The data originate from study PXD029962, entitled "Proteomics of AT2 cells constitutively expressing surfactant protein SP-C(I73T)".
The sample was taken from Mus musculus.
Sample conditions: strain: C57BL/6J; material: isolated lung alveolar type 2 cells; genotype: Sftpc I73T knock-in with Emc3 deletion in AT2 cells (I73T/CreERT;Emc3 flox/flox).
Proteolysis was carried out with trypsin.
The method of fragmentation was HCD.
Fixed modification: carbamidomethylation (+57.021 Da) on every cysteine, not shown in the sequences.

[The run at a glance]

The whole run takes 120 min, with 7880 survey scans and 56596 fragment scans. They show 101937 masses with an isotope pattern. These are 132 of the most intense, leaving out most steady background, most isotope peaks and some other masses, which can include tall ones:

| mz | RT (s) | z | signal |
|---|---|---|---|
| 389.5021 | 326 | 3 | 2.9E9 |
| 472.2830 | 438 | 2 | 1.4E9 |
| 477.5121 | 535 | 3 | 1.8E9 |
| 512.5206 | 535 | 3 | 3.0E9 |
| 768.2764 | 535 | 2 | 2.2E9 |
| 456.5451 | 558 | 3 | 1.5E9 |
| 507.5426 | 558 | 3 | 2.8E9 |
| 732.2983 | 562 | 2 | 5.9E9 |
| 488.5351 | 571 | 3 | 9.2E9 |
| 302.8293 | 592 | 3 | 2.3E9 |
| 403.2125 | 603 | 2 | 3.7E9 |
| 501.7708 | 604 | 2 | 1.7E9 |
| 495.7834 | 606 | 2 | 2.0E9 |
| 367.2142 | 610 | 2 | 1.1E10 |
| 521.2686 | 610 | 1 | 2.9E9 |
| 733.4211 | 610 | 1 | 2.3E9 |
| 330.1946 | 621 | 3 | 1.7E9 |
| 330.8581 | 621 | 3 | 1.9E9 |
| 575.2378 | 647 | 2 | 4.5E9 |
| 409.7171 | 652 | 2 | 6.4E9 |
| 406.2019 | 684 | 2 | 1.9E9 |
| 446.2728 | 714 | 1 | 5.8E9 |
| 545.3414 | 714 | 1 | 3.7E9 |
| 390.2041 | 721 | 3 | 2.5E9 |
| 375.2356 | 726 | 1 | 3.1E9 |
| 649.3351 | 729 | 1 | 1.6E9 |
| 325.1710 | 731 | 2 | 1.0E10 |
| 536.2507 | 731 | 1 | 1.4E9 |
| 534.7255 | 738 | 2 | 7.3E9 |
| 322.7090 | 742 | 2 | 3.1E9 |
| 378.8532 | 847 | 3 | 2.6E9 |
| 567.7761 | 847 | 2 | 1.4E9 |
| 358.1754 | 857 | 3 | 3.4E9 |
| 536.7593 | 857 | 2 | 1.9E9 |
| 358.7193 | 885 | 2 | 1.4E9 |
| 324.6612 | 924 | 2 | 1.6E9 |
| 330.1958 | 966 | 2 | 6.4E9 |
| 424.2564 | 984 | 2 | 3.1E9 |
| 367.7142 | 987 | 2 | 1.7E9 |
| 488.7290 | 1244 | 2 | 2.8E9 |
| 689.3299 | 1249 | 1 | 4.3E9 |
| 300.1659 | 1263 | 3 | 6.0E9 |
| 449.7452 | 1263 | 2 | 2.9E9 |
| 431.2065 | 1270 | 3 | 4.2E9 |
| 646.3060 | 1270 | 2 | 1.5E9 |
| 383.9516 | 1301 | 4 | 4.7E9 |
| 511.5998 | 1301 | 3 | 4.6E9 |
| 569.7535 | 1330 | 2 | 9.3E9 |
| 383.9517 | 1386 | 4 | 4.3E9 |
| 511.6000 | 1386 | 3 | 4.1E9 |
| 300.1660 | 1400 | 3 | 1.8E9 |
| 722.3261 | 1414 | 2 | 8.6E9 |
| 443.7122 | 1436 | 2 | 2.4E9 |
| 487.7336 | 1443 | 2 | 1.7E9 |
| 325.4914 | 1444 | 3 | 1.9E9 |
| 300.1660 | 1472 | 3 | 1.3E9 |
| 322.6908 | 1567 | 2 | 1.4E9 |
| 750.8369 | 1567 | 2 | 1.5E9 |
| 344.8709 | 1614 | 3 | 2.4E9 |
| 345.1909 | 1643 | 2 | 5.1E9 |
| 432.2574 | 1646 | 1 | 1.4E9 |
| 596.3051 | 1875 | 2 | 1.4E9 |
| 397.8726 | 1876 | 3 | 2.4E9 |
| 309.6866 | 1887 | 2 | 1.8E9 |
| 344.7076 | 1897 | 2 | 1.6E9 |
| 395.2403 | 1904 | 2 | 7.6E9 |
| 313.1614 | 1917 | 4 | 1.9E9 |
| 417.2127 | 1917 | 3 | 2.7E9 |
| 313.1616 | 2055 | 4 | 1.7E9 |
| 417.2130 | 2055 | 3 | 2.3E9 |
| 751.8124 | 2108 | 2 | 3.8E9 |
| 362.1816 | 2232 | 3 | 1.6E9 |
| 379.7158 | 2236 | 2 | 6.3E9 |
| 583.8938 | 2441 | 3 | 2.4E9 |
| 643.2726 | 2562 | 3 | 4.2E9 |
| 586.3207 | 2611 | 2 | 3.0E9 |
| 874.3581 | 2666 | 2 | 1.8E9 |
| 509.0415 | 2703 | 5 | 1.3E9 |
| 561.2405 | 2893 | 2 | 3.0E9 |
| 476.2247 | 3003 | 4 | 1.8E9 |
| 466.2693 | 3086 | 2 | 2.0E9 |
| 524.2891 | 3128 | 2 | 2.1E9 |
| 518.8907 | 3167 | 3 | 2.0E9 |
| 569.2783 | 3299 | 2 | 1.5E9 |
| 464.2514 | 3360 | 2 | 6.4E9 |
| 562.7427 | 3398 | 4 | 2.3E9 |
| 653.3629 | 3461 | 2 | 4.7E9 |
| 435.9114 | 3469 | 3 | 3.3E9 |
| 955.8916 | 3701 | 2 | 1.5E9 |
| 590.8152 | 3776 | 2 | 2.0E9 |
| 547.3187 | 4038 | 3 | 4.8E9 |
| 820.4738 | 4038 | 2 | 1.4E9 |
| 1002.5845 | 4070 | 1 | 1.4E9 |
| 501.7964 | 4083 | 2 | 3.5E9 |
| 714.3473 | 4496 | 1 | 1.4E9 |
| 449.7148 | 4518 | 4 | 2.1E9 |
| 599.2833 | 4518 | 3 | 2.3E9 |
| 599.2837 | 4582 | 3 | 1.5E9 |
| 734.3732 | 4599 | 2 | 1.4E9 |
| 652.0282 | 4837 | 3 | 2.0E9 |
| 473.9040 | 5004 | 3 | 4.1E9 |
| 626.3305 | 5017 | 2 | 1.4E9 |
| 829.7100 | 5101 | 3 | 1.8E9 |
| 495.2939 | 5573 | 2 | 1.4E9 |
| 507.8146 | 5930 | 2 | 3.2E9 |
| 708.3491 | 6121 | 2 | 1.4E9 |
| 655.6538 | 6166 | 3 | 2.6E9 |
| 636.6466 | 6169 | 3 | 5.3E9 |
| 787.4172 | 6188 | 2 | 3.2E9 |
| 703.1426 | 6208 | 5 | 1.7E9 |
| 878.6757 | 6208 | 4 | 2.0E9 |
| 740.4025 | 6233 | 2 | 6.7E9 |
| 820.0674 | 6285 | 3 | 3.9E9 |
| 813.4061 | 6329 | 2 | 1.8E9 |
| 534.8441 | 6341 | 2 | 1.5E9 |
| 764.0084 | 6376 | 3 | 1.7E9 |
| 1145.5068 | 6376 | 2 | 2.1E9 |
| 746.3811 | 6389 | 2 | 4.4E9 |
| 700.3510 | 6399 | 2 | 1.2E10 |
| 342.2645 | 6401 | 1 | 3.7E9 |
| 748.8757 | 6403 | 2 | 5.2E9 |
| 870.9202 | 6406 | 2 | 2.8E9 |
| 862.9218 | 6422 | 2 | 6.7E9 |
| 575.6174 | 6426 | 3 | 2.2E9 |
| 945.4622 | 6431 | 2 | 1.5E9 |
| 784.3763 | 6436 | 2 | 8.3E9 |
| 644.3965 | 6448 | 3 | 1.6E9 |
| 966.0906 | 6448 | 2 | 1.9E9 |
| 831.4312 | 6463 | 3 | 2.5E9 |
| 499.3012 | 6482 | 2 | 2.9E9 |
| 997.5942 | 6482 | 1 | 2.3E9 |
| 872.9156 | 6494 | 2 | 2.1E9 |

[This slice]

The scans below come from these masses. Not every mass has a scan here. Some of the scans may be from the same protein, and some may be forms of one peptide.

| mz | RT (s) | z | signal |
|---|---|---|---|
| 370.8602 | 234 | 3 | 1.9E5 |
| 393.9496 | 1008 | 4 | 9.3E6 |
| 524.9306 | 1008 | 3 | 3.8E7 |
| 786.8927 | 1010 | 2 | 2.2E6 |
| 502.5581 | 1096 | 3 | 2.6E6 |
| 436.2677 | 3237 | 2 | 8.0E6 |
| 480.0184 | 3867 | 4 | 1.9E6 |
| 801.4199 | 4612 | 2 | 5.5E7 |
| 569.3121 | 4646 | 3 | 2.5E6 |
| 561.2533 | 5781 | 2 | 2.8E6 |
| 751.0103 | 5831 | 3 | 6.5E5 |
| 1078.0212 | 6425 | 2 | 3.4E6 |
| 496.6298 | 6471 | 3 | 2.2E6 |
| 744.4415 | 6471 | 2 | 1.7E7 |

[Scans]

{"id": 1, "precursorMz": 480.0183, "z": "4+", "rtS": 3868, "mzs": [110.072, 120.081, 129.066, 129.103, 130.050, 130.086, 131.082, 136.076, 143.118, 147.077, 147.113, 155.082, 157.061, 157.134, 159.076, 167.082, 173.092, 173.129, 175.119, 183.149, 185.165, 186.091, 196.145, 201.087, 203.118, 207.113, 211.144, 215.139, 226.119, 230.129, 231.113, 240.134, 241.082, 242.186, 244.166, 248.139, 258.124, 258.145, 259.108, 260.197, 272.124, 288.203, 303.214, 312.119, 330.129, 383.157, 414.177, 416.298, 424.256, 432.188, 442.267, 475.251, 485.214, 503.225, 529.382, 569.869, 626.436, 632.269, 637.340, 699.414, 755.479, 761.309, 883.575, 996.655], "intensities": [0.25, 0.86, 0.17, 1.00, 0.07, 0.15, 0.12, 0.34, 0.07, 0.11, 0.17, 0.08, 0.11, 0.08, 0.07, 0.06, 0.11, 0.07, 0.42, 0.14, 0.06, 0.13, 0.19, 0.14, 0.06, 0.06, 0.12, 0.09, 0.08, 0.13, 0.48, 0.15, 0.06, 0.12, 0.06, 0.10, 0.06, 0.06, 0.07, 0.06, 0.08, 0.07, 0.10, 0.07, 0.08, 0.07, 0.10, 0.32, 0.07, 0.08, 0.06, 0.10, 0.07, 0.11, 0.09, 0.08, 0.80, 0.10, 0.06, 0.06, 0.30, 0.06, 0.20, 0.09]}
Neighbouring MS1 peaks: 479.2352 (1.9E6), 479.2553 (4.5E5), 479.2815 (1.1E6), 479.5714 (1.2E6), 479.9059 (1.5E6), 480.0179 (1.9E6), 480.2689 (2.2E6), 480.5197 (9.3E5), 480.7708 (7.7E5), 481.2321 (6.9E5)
Likeliest peptide: QFSSAEEAALKEPIIKR (99%)
Protein: Methylcrotonoyl-CoA carboxylase beta chain, mitochondrial (Mccc2, Q3ULD5)
Annotation: {"120.081": "F immonium", "626.436": "y5", "175.119": "y1", "416.298": "y3", "755.479": "y6", "883.575": "y7", "503.225": "b5-H2O", "248.139": "a2", "632.269": "b6-H2O", "303.214": "y2", "529.382": "y4", "996.655": "y8", "330.129": "int(AEE)", "569.869": "y10++", "432.188": "b4-H2O", "272.124": "int(EAA)", "259.108": "b2-NH3", "312.119": "int(AEE-H2O)", "761.309": "b7-H2O", "258.124": "b2-H2O", "442.267": "int(ALKE)"}

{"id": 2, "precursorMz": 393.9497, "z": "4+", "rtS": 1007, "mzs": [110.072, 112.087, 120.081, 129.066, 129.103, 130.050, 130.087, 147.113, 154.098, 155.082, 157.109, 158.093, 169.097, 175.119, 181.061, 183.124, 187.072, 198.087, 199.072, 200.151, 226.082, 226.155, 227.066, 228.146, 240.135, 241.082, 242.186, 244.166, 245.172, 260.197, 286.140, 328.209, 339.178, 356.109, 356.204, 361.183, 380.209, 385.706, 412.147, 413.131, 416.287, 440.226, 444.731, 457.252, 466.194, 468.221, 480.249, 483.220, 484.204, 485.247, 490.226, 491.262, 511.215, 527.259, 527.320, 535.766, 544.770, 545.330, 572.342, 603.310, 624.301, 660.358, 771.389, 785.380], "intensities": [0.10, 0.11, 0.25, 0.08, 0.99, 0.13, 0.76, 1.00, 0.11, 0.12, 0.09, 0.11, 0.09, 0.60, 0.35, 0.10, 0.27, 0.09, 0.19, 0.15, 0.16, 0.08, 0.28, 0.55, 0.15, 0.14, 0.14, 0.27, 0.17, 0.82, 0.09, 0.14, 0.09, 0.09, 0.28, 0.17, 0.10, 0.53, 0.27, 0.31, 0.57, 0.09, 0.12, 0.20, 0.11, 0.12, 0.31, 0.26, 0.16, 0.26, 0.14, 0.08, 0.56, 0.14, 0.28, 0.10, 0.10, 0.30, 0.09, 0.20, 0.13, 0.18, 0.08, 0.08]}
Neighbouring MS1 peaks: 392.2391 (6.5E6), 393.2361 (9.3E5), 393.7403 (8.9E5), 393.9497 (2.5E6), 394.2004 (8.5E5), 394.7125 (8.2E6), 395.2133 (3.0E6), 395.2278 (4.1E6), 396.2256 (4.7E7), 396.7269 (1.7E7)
Likeliest peptide: RAQEEAERLEADR (99%)
Protein: Ezrin (Ezr, P26040)
Annotation: {"175.119": "y1", "228.146": "b2", "480.249": "y8++", "356.204": "b3", "485.247": "b4", "457.252": "a4", "603.310": "y5", "361.183": "y3", "200.151": "a2", "328.209": "a3", "490.226": "y4", "468.221": "b4-NH3", "444.731": "y7++", "158.093": "y1-NH3", "112.087": "R-NH3 immonium", "544.770": "y9++", "380.209": "y6++", "535.766": "y9-H2O++", "339.178": "b3-NH3", "157.109": "y1-H2O"}

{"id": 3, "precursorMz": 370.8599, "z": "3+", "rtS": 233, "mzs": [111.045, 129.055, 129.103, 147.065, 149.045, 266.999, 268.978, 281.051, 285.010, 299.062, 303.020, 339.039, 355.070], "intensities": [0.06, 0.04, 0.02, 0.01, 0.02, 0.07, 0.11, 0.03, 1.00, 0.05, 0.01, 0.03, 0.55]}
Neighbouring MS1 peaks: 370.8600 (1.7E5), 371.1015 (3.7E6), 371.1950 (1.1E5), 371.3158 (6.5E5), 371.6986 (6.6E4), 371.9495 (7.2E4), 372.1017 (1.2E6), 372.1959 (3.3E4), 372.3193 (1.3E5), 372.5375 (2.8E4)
Likeliest peptide: KVVDNGGHER (60%)
Protein: Transcriptional regulator ATRX (Atrx, Q61687), if the peptide is right
Annotation: no ion series assigned

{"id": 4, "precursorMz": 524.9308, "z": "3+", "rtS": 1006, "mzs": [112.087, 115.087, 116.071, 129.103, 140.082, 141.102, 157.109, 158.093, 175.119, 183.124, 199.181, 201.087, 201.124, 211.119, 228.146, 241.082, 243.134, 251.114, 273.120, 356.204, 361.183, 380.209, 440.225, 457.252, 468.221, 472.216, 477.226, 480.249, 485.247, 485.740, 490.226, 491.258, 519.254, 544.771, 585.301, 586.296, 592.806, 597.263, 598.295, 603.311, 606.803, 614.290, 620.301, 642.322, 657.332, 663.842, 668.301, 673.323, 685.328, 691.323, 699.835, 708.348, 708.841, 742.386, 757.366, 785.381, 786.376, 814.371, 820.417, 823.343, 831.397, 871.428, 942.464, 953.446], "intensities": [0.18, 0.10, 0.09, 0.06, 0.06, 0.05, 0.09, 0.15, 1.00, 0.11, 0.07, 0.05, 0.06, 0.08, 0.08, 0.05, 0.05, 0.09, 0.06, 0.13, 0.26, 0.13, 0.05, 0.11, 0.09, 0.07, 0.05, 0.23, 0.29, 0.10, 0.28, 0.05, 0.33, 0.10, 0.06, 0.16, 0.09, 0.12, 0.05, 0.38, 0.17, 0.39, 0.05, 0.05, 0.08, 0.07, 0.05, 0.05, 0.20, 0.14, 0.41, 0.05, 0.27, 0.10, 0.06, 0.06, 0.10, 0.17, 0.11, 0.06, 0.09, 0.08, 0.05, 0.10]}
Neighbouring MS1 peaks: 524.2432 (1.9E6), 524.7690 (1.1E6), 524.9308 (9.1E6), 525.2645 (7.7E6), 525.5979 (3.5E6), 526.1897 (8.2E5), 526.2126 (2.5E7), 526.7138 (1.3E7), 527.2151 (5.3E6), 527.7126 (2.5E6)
The same neutral mass as scan 2, in a different charge state and at about the same time. Recurring here: scan 2's b4, y1, y3, y4, y5, y6++, y8++ and y9++.
Likeliest peptide: RAQEEAERLEADR (99%)
Protein: Ezrin (Ezr, P26040)
Annotation: {"175.119": "y1", "699.835": "b12++", "614.290": "b5", "603.311": "y5", "519.254": "precursor-NH3+++", "485.247": "b4", "490.226": "y4", "708.841": "y12++", "361.183": "y3", "480.249": "y8++", "685.328": "b6", "112.087": "R-NH3 immonium", "814.371": "b7", "606.803": "b10++", "586.296": "a5", "158.093": "y1-NH3", "691.323": "b12-NH3++", "356.204": "b3", "380.209": "y6++", "597.263": "b5-NH3", "457.252": "a4", "485.740": "b8++", "786.376": "a7", "544.771": "y9++", "742.386": "y6-NH3", "953.446": "b8-NH3", "468.221": "b4-NH3", "157.109": "y1-H2O", "211.119": "b2-NH3", "657.332": "a6", "871.428": "y7-NH3", "228.146": "b2", "472.216": "y4-H2O", "585.301": "y5-H2O", "273.120": "y2-NH3", "642.322": "b11++", "942.464": "y8-NH3", "668.301": "b6-NH3", "673.323": "y11++", "477.226": "b8-NH3++", "243.134": "int(LE)", "201.087": "int(EA)", "598.295": "b10-NH3++"}

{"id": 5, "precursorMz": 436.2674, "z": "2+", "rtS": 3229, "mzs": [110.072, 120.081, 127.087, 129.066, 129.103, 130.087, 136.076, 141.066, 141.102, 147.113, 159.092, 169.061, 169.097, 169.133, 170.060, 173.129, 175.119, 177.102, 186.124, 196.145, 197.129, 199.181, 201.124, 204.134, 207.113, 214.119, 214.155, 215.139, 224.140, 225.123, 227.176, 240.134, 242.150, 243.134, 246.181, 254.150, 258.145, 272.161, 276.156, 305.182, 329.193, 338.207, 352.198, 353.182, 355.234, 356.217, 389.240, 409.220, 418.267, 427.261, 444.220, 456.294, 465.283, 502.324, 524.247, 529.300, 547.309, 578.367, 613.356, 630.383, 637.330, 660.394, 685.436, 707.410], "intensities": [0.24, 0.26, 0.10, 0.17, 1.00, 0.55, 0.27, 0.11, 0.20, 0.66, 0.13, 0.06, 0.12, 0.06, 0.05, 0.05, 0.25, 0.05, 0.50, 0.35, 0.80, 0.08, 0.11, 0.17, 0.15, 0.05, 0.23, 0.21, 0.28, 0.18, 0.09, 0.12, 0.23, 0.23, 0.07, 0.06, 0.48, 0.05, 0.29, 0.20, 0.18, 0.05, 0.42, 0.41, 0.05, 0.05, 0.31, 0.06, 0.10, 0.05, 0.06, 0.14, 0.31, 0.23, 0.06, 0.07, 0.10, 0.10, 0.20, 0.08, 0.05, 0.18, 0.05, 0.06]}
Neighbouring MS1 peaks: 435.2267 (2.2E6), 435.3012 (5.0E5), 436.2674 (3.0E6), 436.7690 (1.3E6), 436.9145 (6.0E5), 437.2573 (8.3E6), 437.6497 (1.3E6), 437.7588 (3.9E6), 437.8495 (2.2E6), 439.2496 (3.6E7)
Likeliest peptide: QLQILEK (98%)
Protein: Regulator of microtubule dynamics protein 2 (Rmdn2, Q8BSE0)
Annotation: {"129.103": "y1-H2O", "147.113": "y1", "130.087": "y1-NH3", "258.145": "y2-H2O", "352.198": "b3-H2O", "353.182": "b3-NH3", "465.283": "b4-H2O", "389.240": "y3", "276.156": "y2", "224.140": "b2-H2O", "502.324": "y4", "214.155": "a2", "242.150": "b2", "243.134": "int(LE)", "215.139": "int(LE-CO)", "613.356": "y5-NH3", "225.123": "b2-NH3", "578.367": "b5-H2O", "227.176": "int(IL)", "199.181": "int(IL-CO)", "630.383": "y5", "707.410": "b6-H2O", "356.217": "int(ILE)", "427.261": "precursor-H2O++", "355.234": "int(LQI)", "338.207": "int(ILE-H2O)"}
Likely co-fragmented peptide: NVLELTGK (2+, m/z 437.26): y2 204.134, b2 214.119, y3 305.182, y4 418.267, y5 547.309, y6 660.394

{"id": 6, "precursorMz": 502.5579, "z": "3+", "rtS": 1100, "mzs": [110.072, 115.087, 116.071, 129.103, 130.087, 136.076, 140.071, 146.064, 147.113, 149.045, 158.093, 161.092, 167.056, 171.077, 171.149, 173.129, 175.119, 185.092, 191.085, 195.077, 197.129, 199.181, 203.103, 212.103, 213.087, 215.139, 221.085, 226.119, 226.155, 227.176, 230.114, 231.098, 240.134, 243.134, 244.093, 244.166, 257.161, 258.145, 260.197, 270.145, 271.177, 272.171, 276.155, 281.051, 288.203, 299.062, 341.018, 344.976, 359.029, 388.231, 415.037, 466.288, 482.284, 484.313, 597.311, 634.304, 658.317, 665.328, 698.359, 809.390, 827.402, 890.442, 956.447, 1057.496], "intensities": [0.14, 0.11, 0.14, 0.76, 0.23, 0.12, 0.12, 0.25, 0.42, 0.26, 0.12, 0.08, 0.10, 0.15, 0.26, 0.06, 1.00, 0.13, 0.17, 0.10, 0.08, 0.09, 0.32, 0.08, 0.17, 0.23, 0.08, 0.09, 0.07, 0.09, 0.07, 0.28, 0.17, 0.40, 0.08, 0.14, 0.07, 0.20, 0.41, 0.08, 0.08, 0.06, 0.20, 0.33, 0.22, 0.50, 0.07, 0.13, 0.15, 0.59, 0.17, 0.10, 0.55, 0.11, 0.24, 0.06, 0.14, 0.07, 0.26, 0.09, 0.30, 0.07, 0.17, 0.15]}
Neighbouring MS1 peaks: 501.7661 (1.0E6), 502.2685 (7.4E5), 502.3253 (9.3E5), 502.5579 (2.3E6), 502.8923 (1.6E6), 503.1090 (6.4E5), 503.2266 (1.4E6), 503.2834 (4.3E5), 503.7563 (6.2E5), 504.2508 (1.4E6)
Likeliest peptide: MSTETEETDGHLR (99%)
Protein: Ubiquitin carboxyl-terminal hydrolase 15 (Usp15, Q8R5H1)
Annotation: {"175.119": "y1", "482.284": "y4", "827.402": "y7", "698.359": "y6", "597.311": "y5", "288.203": "y2", "191.085": "a2", "956.447": "y8", "1057.496": "y9", "110.072": "H immonium", "158.093": "y1-NH3", "809.390": "y7-H2O", "271.177": "y2-NH3"}

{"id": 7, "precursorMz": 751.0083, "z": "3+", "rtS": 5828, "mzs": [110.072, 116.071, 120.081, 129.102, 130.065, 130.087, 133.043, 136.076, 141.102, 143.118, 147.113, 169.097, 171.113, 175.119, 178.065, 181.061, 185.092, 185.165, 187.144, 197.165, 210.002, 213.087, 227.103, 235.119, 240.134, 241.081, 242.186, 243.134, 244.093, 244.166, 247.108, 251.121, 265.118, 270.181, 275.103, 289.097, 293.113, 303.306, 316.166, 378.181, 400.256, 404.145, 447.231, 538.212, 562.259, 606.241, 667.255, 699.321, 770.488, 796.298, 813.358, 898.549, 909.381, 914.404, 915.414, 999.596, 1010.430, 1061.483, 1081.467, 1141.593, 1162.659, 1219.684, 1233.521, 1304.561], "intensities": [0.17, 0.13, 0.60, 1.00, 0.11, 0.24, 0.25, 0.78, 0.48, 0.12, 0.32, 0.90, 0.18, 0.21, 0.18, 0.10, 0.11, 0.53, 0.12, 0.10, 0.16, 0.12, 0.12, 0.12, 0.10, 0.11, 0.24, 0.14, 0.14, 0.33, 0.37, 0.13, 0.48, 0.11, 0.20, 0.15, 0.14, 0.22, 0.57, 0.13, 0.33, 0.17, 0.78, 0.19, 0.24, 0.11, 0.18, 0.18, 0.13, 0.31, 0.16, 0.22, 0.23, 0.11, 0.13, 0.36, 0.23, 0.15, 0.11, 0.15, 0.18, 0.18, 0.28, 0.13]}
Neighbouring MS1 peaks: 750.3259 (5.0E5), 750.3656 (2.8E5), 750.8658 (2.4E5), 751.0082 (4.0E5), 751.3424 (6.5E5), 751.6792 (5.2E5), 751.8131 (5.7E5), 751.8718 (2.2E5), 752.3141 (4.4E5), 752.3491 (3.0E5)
Likeliest peptide: VIPAFMCQAGDFTNHN(deam)GTGGR (99%)
Protein: Peptidyl-prolyl cis-trans isomerase F, mitochondrial (Ppif, Q99KR7)
Annotation: {"447.231": "y5", "120.081": "F immonium", "316.166": "int(PAF)", "185.165": "a2", "1233.521": "y12", "133.043": "C(cam) immonium", "562.259": "y6", "1010.430": "b19++", "175.119": "y1", "699.321": "y7", "110.072": "H immonium", "813.358": "y8", "1061.483": "y10", "244.093": "int(AGD)", "915.414": "y9 isotope", "1304.561": "y13", "914.404": "y9"}

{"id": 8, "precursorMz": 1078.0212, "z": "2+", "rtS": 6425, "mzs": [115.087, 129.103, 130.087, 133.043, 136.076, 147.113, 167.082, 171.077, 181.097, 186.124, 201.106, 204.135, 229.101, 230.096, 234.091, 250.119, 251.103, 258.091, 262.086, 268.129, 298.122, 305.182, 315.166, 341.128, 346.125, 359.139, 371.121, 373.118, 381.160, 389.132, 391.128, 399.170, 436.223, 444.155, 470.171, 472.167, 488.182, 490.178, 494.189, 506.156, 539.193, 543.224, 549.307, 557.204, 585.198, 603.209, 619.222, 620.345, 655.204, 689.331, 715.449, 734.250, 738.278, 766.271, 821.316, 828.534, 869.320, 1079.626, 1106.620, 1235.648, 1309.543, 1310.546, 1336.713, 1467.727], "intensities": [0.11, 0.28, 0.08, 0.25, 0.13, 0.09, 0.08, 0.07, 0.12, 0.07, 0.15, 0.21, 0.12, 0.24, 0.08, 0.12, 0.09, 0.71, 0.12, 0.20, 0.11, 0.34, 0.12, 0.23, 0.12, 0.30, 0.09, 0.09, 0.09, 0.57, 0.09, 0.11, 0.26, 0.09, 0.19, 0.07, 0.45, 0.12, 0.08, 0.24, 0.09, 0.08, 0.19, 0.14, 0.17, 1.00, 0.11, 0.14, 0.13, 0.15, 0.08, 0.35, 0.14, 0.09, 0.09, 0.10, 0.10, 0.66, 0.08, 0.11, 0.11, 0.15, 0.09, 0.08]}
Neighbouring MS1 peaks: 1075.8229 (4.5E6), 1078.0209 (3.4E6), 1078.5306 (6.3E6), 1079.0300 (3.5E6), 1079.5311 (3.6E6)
Likeliest peptide: KADCTITMADSDLLALMTGK (90%)
Protein: Sterol carrier protein 2 (Scp2, P32020)
Annotation: {"305.182": "y3", "129.103": "y1-H2O", "436.223": "y4", "133.043": "C(cam) immonium", "204.135": "y2", "549.307": "y5", "689.331": "b6", "1310.546": "b12 isotope", "620.345": "y6", "315.166": "b3", "1309.543": "b12", "147.113": "y1", "130.087": "y1-NH3", "186.124": "y2-H2O"}

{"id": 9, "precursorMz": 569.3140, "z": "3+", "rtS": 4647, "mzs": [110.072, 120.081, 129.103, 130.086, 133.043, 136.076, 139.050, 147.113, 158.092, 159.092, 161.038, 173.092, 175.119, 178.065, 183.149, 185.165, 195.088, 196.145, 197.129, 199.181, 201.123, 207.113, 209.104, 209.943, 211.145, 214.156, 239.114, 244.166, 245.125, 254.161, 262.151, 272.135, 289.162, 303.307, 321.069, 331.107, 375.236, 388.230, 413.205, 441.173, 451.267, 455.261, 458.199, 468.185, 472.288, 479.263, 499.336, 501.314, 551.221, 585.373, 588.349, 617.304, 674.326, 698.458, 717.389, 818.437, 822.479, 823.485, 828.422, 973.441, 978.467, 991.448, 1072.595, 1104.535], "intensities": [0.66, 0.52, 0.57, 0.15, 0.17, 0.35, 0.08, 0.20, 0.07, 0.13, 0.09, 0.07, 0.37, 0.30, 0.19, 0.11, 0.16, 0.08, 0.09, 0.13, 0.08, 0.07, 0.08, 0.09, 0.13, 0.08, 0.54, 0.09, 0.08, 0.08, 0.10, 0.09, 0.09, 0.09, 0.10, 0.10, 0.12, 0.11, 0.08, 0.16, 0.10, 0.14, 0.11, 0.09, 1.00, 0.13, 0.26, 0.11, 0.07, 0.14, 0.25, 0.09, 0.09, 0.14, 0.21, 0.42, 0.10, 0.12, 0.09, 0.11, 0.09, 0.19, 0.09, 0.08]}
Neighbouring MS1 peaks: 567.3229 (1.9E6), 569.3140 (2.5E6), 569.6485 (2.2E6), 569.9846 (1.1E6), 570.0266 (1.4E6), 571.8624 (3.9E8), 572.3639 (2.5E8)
Likeliest peptide: QPASLHGSTELLPLSR (90%)
Protein: Rab GTPase-binding effector protein 2 (Rabep2, Q91WG2)
Annotation: {"472.288": "y4", "110.072": "H immonium", "175.119": "y1", "991.448": "b10-NH3", "698.458": "y6", "455.261": "y4-NH3", "585.373": "y5", "479.263": "b5-H2O", "375.236": "y3", "262.151": "y2", "617.304": "b6-NH3", "674.326": "b7-NH3", "1072.595": "y10", "245.125": "y2-NH3", "1104.535": "b11-NH3", "158.092": "y1-NH3"}

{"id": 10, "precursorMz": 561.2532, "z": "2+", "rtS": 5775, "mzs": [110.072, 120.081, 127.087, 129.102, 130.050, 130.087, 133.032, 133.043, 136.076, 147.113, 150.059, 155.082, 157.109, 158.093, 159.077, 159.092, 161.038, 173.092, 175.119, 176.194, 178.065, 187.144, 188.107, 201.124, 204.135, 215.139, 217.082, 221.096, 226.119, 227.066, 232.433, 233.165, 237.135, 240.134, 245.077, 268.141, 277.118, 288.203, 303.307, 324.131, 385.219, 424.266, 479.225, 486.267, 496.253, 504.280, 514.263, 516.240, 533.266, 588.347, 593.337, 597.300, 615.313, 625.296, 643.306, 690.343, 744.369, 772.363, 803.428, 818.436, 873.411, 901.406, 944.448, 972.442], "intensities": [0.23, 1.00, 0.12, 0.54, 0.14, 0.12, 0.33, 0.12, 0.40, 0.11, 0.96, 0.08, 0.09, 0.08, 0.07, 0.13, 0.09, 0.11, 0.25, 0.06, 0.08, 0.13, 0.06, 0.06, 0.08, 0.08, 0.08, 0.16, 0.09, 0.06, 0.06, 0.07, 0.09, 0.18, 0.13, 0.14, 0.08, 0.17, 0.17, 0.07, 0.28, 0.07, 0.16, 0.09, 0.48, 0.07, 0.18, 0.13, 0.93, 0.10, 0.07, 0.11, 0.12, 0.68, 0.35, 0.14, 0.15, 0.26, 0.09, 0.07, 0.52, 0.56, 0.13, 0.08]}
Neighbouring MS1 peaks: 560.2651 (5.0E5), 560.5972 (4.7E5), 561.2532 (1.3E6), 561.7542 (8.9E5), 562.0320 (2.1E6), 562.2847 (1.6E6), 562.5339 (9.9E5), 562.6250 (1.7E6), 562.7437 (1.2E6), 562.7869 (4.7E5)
Likeliest peptide: (pyro)-QRIDEFEAM (99%)
Protein: Ezrin (Ezr, P26040) (or a close relative)
Annotation: {"120.081": "F immonium", "150.059": "y1", "625.296": "b5", "901.406": "b7", "873.411": "a7", "496.253": "b4", "385.219": "int(RID)", "772.363": "b6", "514.263": "int(RIDE)", "221.096": "y2", "479.225": "b4-NH3", "744.369": "a6", "268.141": "b2", "944.448": "a8", "597.300": "a5", "972.442": "b8"}

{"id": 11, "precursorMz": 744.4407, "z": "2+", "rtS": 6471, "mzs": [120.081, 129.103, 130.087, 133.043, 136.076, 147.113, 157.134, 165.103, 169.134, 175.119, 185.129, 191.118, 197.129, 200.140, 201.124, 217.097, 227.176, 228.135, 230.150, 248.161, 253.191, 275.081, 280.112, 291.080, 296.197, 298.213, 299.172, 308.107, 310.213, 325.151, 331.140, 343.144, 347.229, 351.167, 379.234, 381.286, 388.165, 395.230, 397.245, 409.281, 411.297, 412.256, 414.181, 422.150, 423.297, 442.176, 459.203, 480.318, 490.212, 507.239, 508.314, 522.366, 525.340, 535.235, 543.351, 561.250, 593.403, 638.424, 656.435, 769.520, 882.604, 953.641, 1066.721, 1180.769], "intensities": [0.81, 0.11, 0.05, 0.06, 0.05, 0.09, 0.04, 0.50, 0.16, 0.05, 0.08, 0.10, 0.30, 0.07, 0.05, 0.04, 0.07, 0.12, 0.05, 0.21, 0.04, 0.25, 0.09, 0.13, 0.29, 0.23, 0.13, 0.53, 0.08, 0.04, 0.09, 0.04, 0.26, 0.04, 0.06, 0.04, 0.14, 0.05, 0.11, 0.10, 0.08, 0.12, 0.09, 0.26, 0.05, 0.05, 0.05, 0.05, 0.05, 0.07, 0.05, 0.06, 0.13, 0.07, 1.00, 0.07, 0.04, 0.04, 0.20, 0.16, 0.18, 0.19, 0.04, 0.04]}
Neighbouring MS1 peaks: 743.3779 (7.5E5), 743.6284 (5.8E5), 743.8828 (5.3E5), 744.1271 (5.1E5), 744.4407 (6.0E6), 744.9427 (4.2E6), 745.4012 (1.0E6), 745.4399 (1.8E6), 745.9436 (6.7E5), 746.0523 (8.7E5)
Likeliest peptide: FCNLALLLPVVTK (99%)
Protein: Regulator of microtubule dynamics protein 2 (Rmdn2, Q8BSE0)
Annotation: {"543.351": "y5", "120.081": "F immonium", "308.107": "b2", "197.129": "int(PV)", "296.197": "int(PVV)", "422.150": "b3", "347.229": "y3", "275.081": "int(CN)", "298.213": "int(LAL)", "248.161": "y2", "656.435": "y6", "953.641": "y9", "882.604": "y8", "169.134": "int(PV-CO)", "769.520": "y7", "388.165": "int(CNL)", "299.172": "int(NLA)", "525.340": "y5-H2O", "228.135": "int(NL)", "412.256": "int(NLAL)", "397.245": "int(PVVT)", "129.103": "y1-H2O", "409.281": "int(LPVV)", "280.112": "a2", "147.113": "y1", "310.213": "int(LPV)", "411.297": "int(LALL)", "185.129": "int(LA)", "227.176": "int(LL)", "507.239": "a4", "200.140": "int(NL-CO)", "535.235": "b4", "133.043": "C(cam) immonium", "230.150": "y2-H2O", "459.203": "int(CNLA)", "130.087": "y1-NH3", "423.297": "int(LLPV)", "201.124": "int(VT)", "157.134": "int(LA-CO)", "1180.769": "y11", "1066.721": "y10", "638.424": "y6-H2O"}

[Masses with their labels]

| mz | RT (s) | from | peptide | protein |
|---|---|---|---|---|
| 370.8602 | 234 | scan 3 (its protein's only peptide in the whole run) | KVVDNGGHER (uncertain) | Atrx, if the peptide is right (rests on one peptide) |
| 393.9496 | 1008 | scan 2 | RAQEEAERLEADR | Ezr |
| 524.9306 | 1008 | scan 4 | RAQEEAERLEADR | Ezr |
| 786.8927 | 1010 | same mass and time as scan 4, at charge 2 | RAQEEAERLEADR | Ezr |
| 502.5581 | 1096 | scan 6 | MSTETEETDGHLR | Usp15 |
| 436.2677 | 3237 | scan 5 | QLQILEK | Rmdn2 |
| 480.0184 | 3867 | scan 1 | QFSSAEEAALKEPIIKR | Mccc2 |
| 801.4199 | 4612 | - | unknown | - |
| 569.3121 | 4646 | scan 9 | QPASLHGSTELLPLSR | Rabep2 |
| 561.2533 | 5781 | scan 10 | (pyro)-QRIDEFEAM | Ezr (or a close relative) |
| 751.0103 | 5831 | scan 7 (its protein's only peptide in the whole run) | VIPAFMCQAGDFTNHN(deam)GTGGR | Ppif (rests on one peptide) |
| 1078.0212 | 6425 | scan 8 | KADCTITMADSDLLALMTGK | Scp2 |
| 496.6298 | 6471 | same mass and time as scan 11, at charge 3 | FCNLALLLPVVTK | Rmdn2 |
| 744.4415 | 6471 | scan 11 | FCNLALLLPVVTK | Rmdn2 |

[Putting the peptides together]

- Scans 2, 4 and 10: 2 peptides of Ezrin (Ezr, P26040). These scans cover residues 381-393 and 578-586 of its 586 residues. 1 of the peptides could also come from a close relative.
- Scans 5 and 11: 2 peptides of Regulator of microtubule dynamics protein 2 (Rmdn2, Q8BSE0). These scans cover residues 72-78 and 380-392 of its 410 residues.